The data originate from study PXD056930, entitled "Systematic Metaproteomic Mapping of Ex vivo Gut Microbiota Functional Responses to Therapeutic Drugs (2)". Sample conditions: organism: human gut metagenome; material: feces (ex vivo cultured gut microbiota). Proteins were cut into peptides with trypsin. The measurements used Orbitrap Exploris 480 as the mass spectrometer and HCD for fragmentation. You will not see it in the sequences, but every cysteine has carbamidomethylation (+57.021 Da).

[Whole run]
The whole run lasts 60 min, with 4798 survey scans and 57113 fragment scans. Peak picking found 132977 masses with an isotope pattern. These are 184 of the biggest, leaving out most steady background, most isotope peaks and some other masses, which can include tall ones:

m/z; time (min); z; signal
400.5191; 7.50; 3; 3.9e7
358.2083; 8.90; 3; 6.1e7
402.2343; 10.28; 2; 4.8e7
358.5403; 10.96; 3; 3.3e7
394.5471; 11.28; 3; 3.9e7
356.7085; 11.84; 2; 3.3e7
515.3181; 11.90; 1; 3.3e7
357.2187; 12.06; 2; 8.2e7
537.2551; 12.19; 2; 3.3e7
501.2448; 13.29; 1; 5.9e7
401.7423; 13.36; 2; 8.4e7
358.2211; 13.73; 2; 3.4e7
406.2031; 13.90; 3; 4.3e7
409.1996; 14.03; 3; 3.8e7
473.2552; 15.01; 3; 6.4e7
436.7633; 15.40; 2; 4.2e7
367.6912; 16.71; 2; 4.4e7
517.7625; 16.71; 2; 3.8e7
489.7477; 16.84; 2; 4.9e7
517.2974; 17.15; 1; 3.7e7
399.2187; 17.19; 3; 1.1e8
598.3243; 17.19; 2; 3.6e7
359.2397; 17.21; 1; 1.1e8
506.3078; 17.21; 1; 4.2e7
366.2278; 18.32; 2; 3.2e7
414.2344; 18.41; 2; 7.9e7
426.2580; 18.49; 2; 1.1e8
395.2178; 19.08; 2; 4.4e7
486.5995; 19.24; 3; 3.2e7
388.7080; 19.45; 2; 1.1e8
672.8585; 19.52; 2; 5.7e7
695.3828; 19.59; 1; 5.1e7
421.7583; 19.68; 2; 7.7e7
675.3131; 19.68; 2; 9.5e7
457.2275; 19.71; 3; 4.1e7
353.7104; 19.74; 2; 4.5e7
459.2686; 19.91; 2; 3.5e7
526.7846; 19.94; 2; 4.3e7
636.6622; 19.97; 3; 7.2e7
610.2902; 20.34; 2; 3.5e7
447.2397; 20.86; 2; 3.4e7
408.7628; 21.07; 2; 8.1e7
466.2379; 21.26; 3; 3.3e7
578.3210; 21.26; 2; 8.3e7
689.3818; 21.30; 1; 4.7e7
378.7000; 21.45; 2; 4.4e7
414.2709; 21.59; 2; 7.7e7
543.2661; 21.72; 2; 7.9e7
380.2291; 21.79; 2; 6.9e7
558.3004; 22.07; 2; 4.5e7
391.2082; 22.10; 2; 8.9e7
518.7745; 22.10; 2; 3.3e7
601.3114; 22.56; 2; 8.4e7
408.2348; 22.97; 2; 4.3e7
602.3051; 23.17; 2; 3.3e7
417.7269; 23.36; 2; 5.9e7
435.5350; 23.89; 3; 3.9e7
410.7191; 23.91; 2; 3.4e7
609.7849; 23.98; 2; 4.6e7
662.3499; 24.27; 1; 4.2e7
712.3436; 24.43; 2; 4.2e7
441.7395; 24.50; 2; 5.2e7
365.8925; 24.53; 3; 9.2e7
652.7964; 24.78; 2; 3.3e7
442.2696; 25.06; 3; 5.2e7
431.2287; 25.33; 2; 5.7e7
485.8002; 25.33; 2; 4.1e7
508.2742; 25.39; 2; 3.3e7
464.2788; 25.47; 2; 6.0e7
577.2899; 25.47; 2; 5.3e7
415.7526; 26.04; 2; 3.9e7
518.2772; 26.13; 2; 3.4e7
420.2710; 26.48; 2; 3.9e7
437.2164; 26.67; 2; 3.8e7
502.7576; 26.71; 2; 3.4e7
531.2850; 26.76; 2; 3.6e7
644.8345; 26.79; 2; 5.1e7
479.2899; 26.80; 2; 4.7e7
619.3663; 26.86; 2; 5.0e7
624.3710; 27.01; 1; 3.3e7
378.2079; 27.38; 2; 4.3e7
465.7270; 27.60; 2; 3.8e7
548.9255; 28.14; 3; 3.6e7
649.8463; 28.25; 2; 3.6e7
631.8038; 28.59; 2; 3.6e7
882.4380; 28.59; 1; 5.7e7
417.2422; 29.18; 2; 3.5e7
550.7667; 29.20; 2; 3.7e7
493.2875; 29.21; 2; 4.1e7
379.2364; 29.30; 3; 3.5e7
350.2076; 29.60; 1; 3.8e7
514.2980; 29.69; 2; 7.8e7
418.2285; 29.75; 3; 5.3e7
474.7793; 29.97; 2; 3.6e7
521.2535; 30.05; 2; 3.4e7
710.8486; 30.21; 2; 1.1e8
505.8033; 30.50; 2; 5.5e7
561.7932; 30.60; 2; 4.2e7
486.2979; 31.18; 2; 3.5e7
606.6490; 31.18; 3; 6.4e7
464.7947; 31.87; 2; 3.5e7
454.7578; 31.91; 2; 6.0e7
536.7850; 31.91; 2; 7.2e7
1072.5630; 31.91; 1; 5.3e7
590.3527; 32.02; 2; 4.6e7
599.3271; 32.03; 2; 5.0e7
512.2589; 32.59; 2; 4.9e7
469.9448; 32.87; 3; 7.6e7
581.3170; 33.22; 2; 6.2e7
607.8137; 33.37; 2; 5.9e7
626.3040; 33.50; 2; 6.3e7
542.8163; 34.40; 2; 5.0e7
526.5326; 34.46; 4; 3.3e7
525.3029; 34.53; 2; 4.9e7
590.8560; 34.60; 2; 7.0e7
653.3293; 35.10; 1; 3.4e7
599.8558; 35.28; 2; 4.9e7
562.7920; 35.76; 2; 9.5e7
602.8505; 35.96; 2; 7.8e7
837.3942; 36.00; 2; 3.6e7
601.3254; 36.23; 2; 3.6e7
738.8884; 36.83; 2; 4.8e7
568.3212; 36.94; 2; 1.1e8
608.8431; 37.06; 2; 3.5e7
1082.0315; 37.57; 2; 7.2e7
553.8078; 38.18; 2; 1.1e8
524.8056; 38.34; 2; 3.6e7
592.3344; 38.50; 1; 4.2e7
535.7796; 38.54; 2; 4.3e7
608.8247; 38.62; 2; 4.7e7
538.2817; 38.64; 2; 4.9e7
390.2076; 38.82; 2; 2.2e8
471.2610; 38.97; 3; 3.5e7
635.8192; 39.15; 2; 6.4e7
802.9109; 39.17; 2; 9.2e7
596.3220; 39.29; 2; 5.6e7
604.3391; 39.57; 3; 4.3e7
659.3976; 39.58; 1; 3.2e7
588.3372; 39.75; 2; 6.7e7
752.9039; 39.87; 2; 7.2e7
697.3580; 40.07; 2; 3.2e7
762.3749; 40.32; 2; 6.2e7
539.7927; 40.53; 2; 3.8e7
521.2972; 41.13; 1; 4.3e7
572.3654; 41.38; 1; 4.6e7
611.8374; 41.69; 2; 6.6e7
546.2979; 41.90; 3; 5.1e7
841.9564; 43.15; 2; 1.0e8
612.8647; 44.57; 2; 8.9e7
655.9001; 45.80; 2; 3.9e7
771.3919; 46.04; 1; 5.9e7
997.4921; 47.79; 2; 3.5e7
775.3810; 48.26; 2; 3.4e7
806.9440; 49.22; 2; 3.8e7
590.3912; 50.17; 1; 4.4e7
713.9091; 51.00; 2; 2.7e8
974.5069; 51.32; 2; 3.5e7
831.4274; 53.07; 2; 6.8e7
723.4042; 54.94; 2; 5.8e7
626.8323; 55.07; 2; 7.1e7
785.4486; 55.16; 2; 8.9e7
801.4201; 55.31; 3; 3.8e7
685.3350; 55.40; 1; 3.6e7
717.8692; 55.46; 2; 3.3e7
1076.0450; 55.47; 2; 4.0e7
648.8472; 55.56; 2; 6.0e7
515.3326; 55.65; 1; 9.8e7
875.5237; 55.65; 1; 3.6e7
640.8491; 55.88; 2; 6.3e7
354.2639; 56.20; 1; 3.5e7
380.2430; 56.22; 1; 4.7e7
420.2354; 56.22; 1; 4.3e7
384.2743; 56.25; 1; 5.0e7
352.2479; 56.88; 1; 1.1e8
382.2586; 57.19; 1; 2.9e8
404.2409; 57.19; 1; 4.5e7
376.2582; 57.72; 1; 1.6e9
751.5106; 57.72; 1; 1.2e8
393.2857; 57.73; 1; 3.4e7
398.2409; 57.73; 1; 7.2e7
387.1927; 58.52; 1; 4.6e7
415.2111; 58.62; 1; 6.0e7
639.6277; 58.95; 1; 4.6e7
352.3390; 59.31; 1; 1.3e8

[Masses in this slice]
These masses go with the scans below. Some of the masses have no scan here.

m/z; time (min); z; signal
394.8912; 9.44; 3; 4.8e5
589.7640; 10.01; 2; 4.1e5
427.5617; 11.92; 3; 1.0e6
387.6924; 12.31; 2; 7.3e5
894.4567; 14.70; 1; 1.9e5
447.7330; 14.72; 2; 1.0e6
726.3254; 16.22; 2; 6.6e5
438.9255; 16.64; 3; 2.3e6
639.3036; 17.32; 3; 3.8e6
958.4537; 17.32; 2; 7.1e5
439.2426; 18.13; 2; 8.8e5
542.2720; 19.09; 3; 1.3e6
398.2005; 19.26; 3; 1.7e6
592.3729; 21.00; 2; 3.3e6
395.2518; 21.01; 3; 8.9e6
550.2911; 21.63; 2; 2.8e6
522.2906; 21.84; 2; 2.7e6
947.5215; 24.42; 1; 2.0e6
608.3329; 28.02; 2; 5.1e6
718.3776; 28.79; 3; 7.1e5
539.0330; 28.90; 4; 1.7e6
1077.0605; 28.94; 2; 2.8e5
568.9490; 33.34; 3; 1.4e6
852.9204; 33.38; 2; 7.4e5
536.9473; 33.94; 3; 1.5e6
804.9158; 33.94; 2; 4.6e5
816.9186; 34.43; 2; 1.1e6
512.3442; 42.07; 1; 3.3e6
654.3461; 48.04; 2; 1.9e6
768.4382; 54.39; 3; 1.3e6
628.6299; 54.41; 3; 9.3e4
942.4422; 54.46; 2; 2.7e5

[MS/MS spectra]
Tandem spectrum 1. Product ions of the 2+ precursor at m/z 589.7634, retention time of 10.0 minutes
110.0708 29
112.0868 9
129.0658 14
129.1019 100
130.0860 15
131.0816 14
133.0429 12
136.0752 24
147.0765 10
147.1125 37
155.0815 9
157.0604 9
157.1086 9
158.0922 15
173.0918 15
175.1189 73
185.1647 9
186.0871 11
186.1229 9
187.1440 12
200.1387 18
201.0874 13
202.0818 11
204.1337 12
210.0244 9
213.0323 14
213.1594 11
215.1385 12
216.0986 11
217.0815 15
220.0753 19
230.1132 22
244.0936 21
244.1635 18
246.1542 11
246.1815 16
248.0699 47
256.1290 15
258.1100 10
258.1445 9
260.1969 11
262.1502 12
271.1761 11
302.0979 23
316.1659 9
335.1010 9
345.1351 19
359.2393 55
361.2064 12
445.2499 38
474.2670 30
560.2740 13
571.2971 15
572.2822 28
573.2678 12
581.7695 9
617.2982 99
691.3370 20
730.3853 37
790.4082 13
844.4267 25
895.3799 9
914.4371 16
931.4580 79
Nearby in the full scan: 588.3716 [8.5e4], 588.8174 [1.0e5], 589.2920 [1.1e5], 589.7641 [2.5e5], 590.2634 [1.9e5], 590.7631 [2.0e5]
Suggested sequence: SCSNLGDAQAR
Reliability: 99%
Labelled peaks: imm R-NH3 at 112.0868, imm C(cam) at 133.0429, y1-H2O at 157.1086, y1-NH3 at 158.0922, y1 at 175.1189, a2 at 220.0753, int GDA at 244.0936, y2 at 246.1542, b2 at 248.0699, b3 at 335.1010, y4 at 445.2499, y5 at 560.2740, y6 at 617.2982, y7 at 730.3853, y8 at 844.4267, y9-NH3 at 914.4371, y9 at 931.4580

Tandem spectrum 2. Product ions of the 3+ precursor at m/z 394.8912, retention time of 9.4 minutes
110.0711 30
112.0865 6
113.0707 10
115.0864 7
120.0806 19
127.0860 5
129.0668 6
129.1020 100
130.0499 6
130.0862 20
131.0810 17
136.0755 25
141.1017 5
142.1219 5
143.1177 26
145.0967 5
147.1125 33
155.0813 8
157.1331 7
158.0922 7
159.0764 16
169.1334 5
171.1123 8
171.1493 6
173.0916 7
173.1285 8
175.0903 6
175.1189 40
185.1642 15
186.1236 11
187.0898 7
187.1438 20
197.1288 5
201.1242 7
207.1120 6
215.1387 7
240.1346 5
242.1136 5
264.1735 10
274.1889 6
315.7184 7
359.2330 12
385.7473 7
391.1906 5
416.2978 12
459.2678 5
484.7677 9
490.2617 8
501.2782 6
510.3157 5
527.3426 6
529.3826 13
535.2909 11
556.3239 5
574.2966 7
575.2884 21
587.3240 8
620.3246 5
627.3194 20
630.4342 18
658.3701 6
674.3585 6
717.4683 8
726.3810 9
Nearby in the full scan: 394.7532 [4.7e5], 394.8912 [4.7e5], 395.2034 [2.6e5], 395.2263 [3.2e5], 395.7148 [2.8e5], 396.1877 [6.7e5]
Suggested sequence: LTGGKVHVTDR
Reliability: 98%
Labelled peaks: imm H at 110.0711, imm R-NH3 at 112.0865, y1-NH3 at 158.0922, y1 at 175.1189, a2 at 187.1438, b2-H2O at 197.1288, b2 at 215.1387, y3 at 391.1906, y9^2 at 484.7677, y4 at 490.2617, y10^2 at 535.2909, y5 at 627.3194

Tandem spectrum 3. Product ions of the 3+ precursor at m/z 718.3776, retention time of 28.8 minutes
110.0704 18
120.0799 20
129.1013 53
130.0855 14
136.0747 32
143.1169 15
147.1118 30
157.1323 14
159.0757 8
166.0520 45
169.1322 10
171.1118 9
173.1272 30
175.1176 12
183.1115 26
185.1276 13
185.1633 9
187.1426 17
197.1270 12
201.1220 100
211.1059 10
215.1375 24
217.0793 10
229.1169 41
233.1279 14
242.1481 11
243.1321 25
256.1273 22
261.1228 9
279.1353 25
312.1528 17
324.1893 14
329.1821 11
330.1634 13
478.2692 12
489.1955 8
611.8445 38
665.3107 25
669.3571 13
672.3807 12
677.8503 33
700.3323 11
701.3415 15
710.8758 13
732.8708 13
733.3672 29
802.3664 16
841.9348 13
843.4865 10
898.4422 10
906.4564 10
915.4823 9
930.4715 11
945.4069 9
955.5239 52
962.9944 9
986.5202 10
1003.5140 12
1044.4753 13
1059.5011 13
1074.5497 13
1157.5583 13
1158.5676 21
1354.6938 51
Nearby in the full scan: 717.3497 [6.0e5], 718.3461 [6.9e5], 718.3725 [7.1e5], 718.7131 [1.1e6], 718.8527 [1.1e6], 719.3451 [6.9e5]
Suggested sequence: EVLESIQPVVEKHPEYEK
Reliability: 99%
Labelled peaks: imm H at 110.0704, y1-H2O at 129.1013, y1-NH3 at 130.0855, imm Y at 136.0747, y1 at 147.1118, int PV-CO at 169.1322, int PV at 197.1270, a2 at 201.1220, b2-H2O at 211.1059, int LE-CO at 215.1375, int ES at 217.0793, b2 at 229.1169, int IQ at 242.1481, int LE at 243.1321, int LES-H2O at 312.1528, b3-H2O at 324.1893, int SIQ at 329.1821, int LES at 330.1634, y5 at 665.3107, y11^2 at 677.8503, y12-H2O^2 at 732.8708, y12-NH3^2 at 733.3672, y6 at 802.3664, y14^2 at 841.9348, y15^2 at 906.4564, y7 at 930.4715, y16^2 at 962.9944, y8 at 1059.5011, y9 at 1158.5676, y11 at 1354.6938

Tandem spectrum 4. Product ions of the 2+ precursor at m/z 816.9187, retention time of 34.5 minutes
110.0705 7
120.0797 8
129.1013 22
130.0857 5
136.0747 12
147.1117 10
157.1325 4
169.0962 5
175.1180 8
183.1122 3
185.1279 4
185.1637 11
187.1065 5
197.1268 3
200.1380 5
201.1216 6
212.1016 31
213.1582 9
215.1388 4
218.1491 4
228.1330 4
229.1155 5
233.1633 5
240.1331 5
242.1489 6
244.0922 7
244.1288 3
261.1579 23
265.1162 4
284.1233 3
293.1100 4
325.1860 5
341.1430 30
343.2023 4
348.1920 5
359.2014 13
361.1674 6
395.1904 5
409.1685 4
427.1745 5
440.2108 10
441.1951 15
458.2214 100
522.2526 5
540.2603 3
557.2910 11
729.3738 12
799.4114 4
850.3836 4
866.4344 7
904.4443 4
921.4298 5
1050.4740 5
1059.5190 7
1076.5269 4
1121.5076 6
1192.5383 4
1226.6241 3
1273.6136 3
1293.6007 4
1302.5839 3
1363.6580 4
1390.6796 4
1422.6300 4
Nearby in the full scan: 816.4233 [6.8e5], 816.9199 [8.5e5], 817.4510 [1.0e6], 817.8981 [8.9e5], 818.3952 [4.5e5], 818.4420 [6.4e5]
Suggested sequence: [Gln->pyro-Glu]-QDLSIQVHPADDLAK
Reliability: 90%
Labelled peaks: imm H at 110.0705, y1-H2O at 129.1013, y1-NH3 at 130.0857, y1 at 147.1117, y2-H2O at 200.1380, y2-NH3 at 201.1216, y2 at 218.1491, b4-H2O at 409.1685, b4 at 427.1745, b5-H2O at 522.2526, b5 at 540.2603, y7 at 729.3738, y8 at 866.4344, b8 at 904.4443, y10-NH3 at 1076.5269, b12 at 1302.5839

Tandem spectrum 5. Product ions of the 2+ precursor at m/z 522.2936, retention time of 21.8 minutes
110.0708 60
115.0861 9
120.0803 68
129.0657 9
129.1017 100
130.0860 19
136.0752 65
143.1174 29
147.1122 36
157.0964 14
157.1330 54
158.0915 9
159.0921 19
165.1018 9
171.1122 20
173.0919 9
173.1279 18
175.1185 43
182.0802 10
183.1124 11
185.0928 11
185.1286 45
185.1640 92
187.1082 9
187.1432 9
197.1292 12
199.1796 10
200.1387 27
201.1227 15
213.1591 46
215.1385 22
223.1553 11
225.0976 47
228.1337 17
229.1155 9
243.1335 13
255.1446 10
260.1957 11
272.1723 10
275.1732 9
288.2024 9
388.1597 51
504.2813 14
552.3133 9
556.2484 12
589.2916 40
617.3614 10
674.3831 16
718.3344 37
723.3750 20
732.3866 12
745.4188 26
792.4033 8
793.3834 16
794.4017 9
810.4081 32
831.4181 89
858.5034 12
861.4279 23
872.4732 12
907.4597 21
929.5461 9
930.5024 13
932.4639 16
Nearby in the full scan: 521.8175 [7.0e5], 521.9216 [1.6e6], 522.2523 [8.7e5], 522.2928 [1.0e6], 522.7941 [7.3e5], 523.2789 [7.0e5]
Suggested sequence: LVLESETPR
Reliability: 95%
Labelled peaks: y1-NH3 at 158.0915, y1 at 175.1185, a2 at 185.1640, b2 at 213.1591, y2-NH3 at 255.1446, y2 at 272.1723, y5 at 589.2916, y6 at 718.3344, y7 at 831.4181

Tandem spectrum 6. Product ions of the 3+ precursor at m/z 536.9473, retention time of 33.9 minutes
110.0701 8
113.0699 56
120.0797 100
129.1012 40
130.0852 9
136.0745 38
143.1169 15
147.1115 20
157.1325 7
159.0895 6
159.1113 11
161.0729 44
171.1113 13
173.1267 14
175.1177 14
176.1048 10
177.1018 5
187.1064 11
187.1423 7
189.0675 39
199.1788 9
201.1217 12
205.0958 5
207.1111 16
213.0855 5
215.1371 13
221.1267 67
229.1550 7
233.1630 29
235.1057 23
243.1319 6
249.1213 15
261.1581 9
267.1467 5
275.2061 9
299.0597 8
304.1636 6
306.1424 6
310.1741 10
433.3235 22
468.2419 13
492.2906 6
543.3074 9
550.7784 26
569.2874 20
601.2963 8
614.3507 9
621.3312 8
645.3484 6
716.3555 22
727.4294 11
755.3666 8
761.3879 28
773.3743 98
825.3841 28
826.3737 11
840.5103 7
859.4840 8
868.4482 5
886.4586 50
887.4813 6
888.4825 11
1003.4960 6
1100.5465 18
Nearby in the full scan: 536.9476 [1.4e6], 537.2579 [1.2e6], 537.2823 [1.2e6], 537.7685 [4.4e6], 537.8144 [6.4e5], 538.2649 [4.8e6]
Suggested sequence: LFFTPDEQLQDKK
Reliability: 99%
Labelled peaks: imm F at 120.0797, y1-H2O at 129.1012, y1-NH3 at 130.0852, y1 at 147.1115, y3-NH3^2 at 187.1064, a2 at 233.1630, b2 at 261.1581, y2 at 275.2061, y9^2 at 550.7784, y10^2 at 601.2963, y5-NH3 at 614.3507, y7 at 888.4825, y8 at 1003.4960, y9 at 1100.5465
Apparently also in the isolation window: GMLGFTGTYK/2 at m/z 537.77, with b2 at 189.0675, y2 at 310.1741, y4 at 468.2419, y5 at 569.2874, y6 at 716.3555, y7 at 773.3743, y8 at 886.4586

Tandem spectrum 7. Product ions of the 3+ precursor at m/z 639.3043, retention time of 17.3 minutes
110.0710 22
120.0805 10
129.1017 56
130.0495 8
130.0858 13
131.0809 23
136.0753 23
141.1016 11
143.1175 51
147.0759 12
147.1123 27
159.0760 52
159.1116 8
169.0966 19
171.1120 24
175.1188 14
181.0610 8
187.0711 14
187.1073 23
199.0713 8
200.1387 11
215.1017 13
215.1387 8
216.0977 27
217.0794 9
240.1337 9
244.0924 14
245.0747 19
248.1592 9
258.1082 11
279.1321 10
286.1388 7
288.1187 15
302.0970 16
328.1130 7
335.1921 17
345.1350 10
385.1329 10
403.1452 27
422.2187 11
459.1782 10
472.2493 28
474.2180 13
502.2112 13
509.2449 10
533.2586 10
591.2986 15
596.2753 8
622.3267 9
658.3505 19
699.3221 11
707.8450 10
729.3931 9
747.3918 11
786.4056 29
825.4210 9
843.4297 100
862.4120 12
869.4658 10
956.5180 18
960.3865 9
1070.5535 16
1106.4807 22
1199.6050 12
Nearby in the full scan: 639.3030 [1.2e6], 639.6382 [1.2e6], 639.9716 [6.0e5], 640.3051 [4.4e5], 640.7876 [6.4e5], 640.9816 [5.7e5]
Suggested sequence: TGEDVSQENLGGASVHSTK
Reliability: 99%
Labelled peaks: imm H at 110.0710, y1-H2O at 129.1017, y1-NH3 at 130.0858, a2 at 131.0809, int LG-CO at 143.1175, y1 at 147.1123, b2 at 159.0760, int VS-CO at 159.1116, int VS-H2O at 169.0966, int LG at 171.1120, int GE at 187.0711, int VS at 187.1073, int DV at 215.1017, int SQ at 216.0977, int ED-CO at 217.0794, int EN at 244.0924, int ED at 245.0747, y2 at 248.1592, int QE at 258.1082, b3 at 288.1187, int GED at 302.0970, y3 at 335.1921, b4-H2O at 385.1329, b4 at 403.1452, y9^2 at 422.2187, y4 at 472.2493, a5 at 474.2180, b5 at 502.2112, y12-H2O^2 at 591.2986, y6 at 658.3505, y14^2 at 707.8450, y7 at 729.3931, y8 at 786.4056, y9-H2O at 825.4210, y9 at 843.4297, y10 at 956.5180, b9 at 960.3865, y11 at 1070.5535, y12 at 1199.6050

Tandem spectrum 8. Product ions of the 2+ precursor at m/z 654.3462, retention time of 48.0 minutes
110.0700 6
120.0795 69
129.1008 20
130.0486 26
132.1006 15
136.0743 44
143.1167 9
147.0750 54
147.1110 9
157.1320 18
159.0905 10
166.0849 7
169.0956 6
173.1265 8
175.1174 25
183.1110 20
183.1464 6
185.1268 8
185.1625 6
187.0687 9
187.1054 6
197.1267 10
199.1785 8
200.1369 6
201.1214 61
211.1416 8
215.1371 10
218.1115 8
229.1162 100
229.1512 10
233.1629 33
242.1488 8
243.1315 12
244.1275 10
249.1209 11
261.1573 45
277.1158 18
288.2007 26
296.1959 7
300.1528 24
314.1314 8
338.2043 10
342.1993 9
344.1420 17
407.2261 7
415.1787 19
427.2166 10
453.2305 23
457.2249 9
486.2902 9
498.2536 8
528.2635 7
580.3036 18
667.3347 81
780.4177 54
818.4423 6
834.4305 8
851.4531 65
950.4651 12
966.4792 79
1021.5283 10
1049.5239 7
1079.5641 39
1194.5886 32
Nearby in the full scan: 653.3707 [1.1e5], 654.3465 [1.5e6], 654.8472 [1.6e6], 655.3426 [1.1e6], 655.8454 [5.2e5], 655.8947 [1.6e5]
Suggested sequence: LDLDALSYELR
Reliability: 99%
Labelled peaks: imm Y at 136.0743, int AL-CO at 157.1320, y1 at 175.1174, int AL at 185.1268, int DA at 187.0687, a2 at 201.1214, int EL-CO at 215.1371, b2 at 229.1162, int EL at 243.1315, y2 at 288.2007, int LDA at 300.1528, b3 at 342.1993, int DLD at 344.1420, int DLDA at 415.1787, b4 at 457.2249, b5 at 528.2635, y4 at 580.3036, y5 at 667.3347, y6 at 780.4177, y7-NH3 at 834.4305, y7 at 851.4531, y8 at 966.4792, y9 at 1079.5641, y10 at 1194.5886

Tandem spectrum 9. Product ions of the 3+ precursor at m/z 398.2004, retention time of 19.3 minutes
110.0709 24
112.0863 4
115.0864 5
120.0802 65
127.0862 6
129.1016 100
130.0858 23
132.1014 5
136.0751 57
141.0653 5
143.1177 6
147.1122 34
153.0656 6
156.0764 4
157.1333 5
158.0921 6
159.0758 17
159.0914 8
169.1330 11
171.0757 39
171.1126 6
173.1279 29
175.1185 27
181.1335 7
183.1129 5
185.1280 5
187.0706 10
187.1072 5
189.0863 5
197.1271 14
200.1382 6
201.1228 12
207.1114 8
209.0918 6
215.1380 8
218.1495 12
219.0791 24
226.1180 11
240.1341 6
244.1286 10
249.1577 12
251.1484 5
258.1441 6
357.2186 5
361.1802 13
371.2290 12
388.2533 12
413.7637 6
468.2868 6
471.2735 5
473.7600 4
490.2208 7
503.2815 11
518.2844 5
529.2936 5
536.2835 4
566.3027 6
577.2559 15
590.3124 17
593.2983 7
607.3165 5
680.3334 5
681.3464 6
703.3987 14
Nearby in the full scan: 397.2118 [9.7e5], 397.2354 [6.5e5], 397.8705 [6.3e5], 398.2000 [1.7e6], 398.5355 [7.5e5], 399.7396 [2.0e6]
Suggested sequence: DMDKLSN[Deamidated]GLAK
Reliability: 99%
Labelled peaks: y1-H2O at 129.1016, y1-NH3 at 130.0858, y1 at 147.1122, y2-H2O at 200.1382, y2-NH3 at 201.1228, y2 at 218.1495, a2 at 219.0791, y4-NH3 at 371.2290, y4 at 388.2533, y9^2 at 473.7600, y5 at 503.2815, y6 at 590.3124, y7 at 703.3987

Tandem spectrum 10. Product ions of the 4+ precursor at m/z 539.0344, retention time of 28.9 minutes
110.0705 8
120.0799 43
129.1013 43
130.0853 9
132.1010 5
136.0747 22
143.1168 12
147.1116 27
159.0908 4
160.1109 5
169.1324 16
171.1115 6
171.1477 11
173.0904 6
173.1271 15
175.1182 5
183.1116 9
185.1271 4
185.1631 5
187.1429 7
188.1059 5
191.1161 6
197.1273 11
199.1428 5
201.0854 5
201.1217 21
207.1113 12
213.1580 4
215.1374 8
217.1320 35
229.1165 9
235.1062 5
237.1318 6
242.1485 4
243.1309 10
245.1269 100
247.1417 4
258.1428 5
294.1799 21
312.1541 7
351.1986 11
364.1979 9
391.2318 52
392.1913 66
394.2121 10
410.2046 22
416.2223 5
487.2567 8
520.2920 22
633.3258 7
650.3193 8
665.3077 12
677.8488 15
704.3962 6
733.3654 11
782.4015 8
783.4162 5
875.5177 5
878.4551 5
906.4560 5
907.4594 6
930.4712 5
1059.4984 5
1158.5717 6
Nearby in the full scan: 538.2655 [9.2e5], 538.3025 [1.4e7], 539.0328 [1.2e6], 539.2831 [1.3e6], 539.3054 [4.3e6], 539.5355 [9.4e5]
The same neutral mass as scan 3, in a different charge state and at about the same time. Recurring here: scan 3's b2, y1, y5, y8, y9, y11^2 and y15^2.
Suggested sequence: EVLESIQPVVEKHPEYEK
Reliability: 90%
Labelled peaks: imm H at 110.0705, y1-H2O at 129.1013, y1-NH3 at 130.0853, imm Y at 136.0747, y1 at 147.1116, a2 at 201.1217, b2 at 229.1165, y2-H2O at 258.1428, y5 at 665.3077, y11^2 at 677.8488, y12-NH3^2 at 733.3654, b8-H2O at 878.4551, y15^2 at 906.4560, y8 at 1059.4984, y9 at 1158.5717

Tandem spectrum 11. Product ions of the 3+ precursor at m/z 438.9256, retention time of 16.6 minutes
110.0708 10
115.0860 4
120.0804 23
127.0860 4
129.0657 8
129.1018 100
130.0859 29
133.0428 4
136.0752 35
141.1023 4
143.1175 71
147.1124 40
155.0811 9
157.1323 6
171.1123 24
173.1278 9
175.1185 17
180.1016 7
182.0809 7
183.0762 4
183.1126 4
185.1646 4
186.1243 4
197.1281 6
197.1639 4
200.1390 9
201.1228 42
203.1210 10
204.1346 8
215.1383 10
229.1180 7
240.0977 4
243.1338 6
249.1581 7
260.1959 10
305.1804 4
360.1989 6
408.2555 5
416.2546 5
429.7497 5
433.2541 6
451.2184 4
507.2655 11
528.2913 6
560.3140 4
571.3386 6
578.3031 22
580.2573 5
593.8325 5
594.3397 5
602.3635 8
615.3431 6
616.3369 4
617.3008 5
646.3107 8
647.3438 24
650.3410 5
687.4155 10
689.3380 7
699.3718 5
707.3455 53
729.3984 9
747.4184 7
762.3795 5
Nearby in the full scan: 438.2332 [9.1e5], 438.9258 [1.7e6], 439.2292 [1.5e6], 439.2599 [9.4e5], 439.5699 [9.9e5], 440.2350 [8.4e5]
Suggested sequence: KLEEAGAKVEIK
Reliability: 90%
Labelled peaks: y1-H2O at 129.1018, y1-NH3 at 130.0859, y1 at 147.1124, y2 at 260.1959, y8^2 at 408.2555, p-NH3^3 at 433.2541, b10^2 at 528.2913, y11^2 at 593.8325, y11^2 iso1 at 594.3397, b7 at 699.3718

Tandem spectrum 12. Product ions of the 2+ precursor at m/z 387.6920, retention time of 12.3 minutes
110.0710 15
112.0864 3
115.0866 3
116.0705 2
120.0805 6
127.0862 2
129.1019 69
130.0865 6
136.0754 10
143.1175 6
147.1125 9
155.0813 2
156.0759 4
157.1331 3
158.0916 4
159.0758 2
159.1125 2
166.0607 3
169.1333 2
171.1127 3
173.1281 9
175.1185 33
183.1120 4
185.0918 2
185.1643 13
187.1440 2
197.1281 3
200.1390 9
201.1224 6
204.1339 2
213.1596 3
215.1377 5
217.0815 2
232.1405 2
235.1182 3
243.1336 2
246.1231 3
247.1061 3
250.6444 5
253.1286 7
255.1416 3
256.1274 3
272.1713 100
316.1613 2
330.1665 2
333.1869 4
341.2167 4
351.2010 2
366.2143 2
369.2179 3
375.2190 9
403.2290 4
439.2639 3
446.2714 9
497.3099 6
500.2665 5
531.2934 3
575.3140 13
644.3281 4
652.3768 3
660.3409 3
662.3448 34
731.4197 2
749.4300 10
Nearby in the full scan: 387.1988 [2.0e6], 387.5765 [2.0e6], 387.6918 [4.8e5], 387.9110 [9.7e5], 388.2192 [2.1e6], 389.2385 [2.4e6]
Suggested sequence: unknown

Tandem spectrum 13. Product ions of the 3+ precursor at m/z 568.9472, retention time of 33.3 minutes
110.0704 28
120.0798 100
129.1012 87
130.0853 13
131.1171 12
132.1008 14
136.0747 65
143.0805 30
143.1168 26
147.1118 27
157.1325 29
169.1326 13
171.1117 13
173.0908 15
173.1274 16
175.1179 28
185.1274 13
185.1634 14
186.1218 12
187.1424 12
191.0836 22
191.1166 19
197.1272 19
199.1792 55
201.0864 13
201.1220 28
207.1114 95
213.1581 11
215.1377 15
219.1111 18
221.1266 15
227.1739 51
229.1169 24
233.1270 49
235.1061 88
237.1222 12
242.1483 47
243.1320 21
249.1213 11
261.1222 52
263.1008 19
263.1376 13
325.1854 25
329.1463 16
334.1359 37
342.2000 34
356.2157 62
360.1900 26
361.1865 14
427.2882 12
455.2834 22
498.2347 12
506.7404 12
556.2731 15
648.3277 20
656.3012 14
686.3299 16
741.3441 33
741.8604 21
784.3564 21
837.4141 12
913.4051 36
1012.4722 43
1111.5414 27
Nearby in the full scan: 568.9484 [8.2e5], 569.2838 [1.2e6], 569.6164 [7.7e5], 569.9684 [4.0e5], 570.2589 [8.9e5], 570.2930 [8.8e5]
Suggested sequence: SFVPYVVEQSAHGER
Reliability: 99%
Labelled peaks: imm H at 110.0704, imm F at 120.0798, imm Y at 136.0747, y1 at 175.1179, a2 at 207.1114, b2 at 235.1061, int VPY at 360.1900, y4 at 498.2347, y9^2 at 506.7404, y10^2 at 556.2731, y6 at 656.3012, y12^2 at 686.3299, y7 at 784.3564, y8 at 913.4051, y9 at 1012.4722, y10 at 1111.5414

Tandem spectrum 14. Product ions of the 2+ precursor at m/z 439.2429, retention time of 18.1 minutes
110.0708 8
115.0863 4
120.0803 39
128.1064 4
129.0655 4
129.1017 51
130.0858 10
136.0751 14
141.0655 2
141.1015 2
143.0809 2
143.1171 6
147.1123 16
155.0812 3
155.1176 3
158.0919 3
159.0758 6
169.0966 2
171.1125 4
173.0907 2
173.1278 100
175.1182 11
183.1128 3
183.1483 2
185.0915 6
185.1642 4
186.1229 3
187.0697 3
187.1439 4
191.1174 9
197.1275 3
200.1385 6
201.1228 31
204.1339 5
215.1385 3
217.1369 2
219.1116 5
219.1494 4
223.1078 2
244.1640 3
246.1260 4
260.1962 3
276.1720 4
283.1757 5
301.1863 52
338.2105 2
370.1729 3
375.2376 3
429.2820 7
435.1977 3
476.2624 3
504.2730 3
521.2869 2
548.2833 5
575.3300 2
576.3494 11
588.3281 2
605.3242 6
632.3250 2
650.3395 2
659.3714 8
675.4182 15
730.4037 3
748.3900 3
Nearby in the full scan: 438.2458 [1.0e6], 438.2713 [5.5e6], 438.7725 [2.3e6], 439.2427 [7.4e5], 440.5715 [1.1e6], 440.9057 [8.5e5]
Suggested sequence: FAAAEGAIK
Reliability: 75%
Labelled peaks: imm F at 120.0803, y1-H2O at 129.1017, y1-NH3 at 130.0858, y1 at 147.1123, a2 at 191.1174, b2 at 219.1116, y2 at 260.1962, y6 at 588.3281, y7 at 659.3714, y8 at 730.4037

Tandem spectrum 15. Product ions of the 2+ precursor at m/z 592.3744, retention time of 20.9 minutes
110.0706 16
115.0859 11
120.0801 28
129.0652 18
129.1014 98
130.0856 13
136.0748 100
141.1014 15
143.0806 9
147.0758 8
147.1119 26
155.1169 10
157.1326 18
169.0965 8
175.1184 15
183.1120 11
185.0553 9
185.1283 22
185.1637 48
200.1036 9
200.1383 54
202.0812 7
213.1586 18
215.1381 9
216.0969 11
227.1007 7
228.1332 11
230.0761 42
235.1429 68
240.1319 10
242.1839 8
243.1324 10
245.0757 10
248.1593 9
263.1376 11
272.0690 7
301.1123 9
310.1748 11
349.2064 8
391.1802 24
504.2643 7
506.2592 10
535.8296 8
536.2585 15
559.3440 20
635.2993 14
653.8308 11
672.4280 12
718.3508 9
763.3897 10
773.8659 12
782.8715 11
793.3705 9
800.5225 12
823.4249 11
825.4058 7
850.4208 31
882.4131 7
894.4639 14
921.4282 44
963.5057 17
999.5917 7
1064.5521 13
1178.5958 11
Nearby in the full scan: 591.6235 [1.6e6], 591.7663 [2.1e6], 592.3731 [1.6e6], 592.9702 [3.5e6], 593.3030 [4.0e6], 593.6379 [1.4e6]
Suggested sequence: LAAQKLPITTK
Reliability: 90%
Labelled peaks: y1-H2O at 129.1014, y1-NH3 at 130.0856, y1 at 147.1119, a2 at 157.1326, b2 at 185.1283, y2 at 248.1593, y3 at 349.2064, y10^2 at 535.8296, y5 at 559.3440, y6 at 672.4280, y7 at 800.5225

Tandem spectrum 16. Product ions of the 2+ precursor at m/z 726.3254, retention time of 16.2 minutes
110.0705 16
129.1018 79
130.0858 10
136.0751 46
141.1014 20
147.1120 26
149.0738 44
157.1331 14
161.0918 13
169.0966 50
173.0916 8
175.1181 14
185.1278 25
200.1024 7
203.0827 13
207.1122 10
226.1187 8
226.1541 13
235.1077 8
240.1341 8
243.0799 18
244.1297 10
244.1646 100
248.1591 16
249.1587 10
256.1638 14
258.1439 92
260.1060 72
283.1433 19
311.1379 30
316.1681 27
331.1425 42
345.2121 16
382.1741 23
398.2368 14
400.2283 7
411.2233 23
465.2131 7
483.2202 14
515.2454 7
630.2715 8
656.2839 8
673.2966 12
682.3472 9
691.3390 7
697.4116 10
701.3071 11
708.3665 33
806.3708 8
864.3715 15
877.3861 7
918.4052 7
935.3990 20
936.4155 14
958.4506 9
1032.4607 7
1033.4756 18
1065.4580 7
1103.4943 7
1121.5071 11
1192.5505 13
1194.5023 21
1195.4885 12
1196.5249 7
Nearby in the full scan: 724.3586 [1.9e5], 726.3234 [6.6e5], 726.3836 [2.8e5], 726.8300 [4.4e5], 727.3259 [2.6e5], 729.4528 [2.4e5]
Suggested sequence: MQAYADKQEEPAA
Reliability: 99%
Labelled peaks: imm Y at 136.0751, y2 at 161.0918, y3-H2O at 240.1341, b2-NH3 at 243.0799, y3 at 258.1439, b2 at 260.1060, b3 at 331.1425, int KQEE at 515.2454, b12-NH3^2 at 673.2966, b8-H2O at 918.4052, b8 at 936.4155, y9 at 958.4506, b9 at 1065.4580, y10-H2O at 1103.4943, y10 at 1121.5071, y11 at 1192.5505, b10 at 1194.5023

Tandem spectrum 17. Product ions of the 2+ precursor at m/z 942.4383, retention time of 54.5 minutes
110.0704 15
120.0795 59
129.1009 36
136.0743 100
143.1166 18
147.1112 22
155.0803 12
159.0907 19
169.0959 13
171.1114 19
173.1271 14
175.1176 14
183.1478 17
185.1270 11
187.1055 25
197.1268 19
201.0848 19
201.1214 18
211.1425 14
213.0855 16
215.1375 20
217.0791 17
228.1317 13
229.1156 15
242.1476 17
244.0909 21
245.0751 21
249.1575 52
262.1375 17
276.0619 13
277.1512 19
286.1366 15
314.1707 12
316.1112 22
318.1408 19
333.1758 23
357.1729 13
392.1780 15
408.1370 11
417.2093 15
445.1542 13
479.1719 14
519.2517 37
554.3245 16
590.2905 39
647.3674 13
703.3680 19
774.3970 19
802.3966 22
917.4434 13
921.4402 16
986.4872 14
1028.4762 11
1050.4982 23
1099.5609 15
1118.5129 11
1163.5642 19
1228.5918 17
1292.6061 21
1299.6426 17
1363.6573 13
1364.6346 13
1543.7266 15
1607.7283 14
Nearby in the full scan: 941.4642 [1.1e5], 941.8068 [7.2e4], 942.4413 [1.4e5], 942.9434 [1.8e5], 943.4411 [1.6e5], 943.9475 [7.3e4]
Suggested sequence: IYDEAELEM[Oxidation]ALAWADK
Reliability: 99%
Labelled peaks: y1-H2O at 129.1009, imm Y at 136.0743, y1 at 147.1112, imm W at 159.0907, a2 at 249.1575, y2 at 262.1375, b2 at 277.1512, int AEL at 314.1707, int DEA at 316.1112, y3 at 333.1758, b3 at 392.1780, int YDE at 408.1370, int DEAE at 445.1542, int YDEA at 479.1719, y4 at 519.2517, y5 at 590.2905, y6 at 703.3680, y7 at 774.3970, y8 at 921.4402, y9-CH4SO at 986.4872, y9 at 1050.4982, y10-CH4SO at 1099.5609, y10 at 1163.5642, y11 at 1292.6061, y12-CH4SO at 1299.6426, y12 at 1363.6573, y14 at 1607.7283

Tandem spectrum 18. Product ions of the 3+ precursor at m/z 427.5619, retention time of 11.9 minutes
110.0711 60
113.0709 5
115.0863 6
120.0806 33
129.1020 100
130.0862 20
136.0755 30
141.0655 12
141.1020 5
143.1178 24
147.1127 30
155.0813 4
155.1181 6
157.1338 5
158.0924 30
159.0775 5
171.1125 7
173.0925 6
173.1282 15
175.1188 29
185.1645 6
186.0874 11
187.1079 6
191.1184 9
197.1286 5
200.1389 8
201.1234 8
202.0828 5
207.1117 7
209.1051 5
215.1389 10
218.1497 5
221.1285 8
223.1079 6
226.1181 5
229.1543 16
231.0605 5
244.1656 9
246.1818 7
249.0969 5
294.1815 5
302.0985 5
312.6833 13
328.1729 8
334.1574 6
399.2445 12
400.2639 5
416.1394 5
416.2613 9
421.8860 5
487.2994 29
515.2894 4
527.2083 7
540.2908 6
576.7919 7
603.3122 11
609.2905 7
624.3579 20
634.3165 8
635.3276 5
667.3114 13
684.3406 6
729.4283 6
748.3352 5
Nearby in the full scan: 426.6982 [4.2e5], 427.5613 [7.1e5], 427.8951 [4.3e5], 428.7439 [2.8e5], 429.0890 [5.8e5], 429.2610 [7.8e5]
Suggested sequence: KDDANIHAIQR
Reliability: 99%
Labelled peaks: imm H at 110.0711, y1-NH3 at 158.0924, y1 at 175.1188, b2-H2O at 226.1181, int DDA at 302.0985, y5^2 at 312.6833, int DDAN at 416.1394, y3 at 416.2613, p-NH3^3 at 421.8860, y4 at 487.2994, b5-NH3 at 527.2083, y10^2 at 576.7919, y5 at 624.3579

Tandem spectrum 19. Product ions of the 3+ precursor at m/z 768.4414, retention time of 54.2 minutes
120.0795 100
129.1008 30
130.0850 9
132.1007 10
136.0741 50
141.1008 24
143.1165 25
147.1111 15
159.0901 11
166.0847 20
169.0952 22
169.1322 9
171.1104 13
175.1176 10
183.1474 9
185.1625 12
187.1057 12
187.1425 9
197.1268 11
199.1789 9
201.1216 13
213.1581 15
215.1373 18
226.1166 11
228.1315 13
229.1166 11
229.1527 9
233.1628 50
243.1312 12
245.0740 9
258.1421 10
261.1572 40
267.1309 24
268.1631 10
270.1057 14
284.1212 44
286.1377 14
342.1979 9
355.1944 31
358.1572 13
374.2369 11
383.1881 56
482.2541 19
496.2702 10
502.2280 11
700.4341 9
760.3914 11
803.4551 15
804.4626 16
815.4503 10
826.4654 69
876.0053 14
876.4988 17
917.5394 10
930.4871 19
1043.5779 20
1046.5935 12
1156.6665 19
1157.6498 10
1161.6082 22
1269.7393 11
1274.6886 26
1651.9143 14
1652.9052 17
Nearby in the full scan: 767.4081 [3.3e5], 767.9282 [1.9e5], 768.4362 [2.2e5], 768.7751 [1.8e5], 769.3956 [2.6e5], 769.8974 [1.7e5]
Suggested sequence: GLPADVVPGDILLLDDGRVQLK
Reliability: 90%
Labelled peaks: y1-H2O at 129.1008, y1-NH3 at 130.0850, a2 at 143.1165, y1 at 147.1111, b2 at 171.1104, b3 at 268.1631, int PGD at 270.1057, int PAD at 284.1212, int ADV at 286.1377, int DIL at 342.1979, int PADV at 383.1881, int PADVV at 482.2541, int PGDIL at 496.2702, y6 at 700.4341, y7 at 815.4503, y15^2 at 826.4654, y16^2 at 876.0053, y8 at 930.4871, y9 at 1043.5779, y10 at 1156.6665, y11 at 1269.7393, y15 at 1651.9143, y15 iso1 at 1652.9052

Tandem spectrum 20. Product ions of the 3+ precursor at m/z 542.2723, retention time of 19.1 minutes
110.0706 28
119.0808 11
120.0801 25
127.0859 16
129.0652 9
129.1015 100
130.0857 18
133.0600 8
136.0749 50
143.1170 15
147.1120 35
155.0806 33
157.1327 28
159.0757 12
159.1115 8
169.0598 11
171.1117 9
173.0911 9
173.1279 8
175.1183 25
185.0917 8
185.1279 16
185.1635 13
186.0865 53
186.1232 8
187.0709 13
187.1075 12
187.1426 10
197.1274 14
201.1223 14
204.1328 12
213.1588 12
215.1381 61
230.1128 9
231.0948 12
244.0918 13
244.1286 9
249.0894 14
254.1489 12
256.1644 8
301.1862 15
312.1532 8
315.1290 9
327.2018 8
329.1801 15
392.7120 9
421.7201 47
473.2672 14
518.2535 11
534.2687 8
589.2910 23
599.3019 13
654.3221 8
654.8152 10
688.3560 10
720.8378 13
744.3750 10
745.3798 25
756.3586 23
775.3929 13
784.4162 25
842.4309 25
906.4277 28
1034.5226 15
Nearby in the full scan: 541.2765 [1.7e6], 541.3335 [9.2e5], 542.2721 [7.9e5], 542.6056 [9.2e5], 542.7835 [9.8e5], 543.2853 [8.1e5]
Suggested sequence: IADQYKMEEDKVR
Reliability: 99%
Labelled peaks: imm Y at 136.0749, a2 at 157.1327, y1 at 175.1183, b2 at 185.1279, int ADQ at 315.1290, y9^2 at 599.3019, y10-H2O^2 at 654.3221, y10-NH3^2 at 654.8152, y11^2 at 720.8378, y12^2 at 756.3586, y6 at 775.3929, y7 at 906.4277, y8 at 1034.5226

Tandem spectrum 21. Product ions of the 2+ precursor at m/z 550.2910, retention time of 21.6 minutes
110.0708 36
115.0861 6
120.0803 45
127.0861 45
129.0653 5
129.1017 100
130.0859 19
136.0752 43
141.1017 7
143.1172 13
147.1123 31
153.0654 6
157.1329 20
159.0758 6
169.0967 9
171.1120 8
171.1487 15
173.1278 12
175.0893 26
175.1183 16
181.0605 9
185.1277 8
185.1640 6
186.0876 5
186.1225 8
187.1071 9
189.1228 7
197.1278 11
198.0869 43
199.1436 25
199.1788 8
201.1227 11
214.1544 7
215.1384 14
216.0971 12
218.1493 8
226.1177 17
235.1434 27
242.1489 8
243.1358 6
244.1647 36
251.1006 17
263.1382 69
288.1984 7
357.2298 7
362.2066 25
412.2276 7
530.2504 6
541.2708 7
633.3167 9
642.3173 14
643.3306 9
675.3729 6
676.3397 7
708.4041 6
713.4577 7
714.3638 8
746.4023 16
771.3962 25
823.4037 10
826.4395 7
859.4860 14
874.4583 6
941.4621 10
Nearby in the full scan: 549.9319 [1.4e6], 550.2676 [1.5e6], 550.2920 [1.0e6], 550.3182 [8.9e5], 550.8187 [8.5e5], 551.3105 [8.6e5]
Suggested sequence: GSALGALNGDPK
Reliability: 95%
Labelled peaks: y1-H2O at 129.1017, y1-NH3 at 130.0859, y1 at 147.1123, b3-H2O at 198.0869, b3 at 216.0971, y2 at 244.1647, y5 at 530.2504, y8 at 771.3962

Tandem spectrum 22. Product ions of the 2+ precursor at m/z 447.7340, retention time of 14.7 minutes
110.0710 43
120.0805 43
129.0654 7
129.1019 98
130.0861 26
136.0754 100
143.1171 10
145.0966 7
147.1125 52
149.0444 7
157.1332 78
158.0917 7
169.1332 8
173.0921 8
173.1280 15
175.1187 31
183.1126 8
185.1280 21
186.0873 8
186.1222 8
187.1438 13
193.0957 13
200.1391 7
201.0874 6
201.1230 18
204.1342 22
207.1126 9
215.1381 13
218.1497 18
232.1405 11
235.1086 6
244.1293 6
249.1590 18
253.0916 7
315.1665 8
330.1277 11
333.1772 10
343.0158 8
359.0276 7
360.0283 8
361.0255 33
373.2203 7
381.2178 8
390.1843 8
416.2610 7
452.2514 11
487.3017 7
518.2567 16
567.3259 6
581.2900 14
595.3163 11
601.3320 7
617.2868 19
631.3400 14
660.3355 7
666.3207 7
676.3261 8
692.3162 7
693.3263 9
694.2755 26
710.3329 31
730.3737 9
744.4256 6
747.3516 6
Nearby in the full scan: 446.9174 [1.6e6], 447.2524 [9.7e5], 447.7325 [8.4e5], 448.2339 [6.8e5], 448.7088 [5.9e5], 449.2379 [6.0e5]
Suggested sequence: ALEEAYAK
Reliability: 98%
Labelled peaks: y1-H2O at 129.1019, y1-NH3 at 130.0861, imm Y at 136.0754, y1 at 147.1125, a2 at 157.1332, b2 at 185.1280, y2-H2O at 200.1391, y2-NH3 at 201.1230, y2 at 218.1497, int EEA at 330.1277, y4 at 452.2514, y5 at 581.2900, y6-H2O at 692.3162, y6 at 710.3329

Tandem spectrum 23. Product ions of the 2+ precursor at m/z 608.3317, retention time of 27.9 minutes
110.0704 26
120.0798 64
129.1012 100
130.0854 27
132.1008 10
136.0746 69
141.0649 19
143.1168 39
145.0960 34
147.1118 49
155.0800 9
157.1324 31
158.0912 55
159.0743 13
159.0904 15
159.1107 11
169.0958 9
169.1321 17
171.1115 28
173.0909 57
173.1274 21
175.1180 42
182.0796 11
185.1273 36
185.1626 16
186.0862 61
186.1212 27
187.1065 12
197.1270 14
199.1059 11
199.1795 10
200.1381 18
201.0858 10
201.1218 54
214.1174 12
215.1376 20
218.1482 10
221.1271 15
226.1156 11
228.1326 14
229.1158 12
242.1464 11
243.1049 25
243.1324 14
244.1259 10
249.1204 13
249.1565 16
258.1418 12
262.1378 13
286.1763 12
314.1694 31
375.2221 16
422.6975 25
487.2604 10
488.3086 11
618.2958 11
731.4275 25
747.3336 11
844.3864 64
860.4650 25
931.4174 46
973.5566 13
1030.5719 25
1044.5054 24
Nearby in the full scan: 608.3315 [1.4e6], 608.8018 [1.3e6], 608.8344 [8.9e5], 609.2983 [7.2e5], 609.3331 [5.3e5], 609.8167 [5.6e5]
Suggested sequence: NAGLEGSVIIDK
Reliability: 99%
Labelled peaks: y1-H2O at 129.1012, y1-NH3 at 130.0854, y1 at 147.1118, a2 at 158.0912, b2 at 186.0862, int AGL at 242.1464, b3 at 243.1049, y2-H2O at 244.1259, y2 at 262.1378, y3 at 375.2221, y4 at 488.3086, y7 at 731.4275, y8 at 860.4650, y9 at 973.5566, y10 at 1030.5719

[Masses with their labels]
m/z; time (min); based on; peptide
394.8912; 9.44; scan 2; LTGGKVHVTDR
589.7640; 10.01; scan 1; SCSNLGDAQAR
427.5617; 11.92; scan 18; KDDANIHAIQR
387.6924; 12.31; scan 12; unassigned
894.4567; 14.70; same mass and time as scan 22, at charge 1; ALEEAYAK
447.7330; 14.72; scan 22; ALEEAYAK
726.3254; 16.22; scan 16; MQAYADKQEEPAA
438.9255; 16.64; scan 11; KLEEAGAKVEIK
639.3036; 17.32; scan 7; TGEDVSQENLGGASVHSTK
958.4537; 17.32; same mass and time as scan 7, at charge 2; TGEDVSQENLGGASVHSTK
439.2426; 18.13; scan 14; FAAAEGAIK (uncertain)
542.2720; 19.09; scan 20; IADQYKMEEDKVR
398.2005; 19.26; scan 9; DMDKLSN[Deamidated]GLAK
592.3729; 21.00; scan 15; LAAQKLPITTK
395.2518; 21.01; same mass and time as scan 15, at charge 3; LAAQKLPITTK
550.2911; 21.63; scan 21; GSALGALNGDPK
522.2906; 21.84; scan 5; LVLESETPR
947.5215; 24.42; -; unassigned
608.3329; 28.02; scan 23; NAGLEGSVIIDK
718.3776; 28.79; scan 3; EVLESIQPVVEKHPEYEK
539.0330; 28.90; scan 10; EVLESIQPVVEKHPEYEK
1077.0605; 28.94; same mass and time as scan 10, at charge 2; EVLESIQPVVEKHPEYEK
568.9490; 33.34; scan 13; SFVPYVVEQSAHGER
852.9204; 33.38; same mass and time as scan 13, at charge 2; SFVPYVVEQSAHGER
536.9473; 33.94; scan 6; LFFTPDEQLQDKK
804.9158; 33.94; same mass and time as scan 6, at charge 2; LFFTPDEQLQDKK
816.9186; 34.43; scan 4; [Gln->pyro-Glu]-QDLSIQVHPADDLAK
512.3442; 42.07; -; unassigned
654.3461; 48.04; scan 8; LDLDALSYELR
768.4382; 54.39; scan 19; GLPADVVPGDILLLDDGRVQLK
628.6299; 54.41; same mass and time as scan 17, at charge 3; IYDEAELEM[Oxidation]ALAWADK
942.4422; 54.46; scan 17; IYDEAELEM[Oxidation]ALAWADK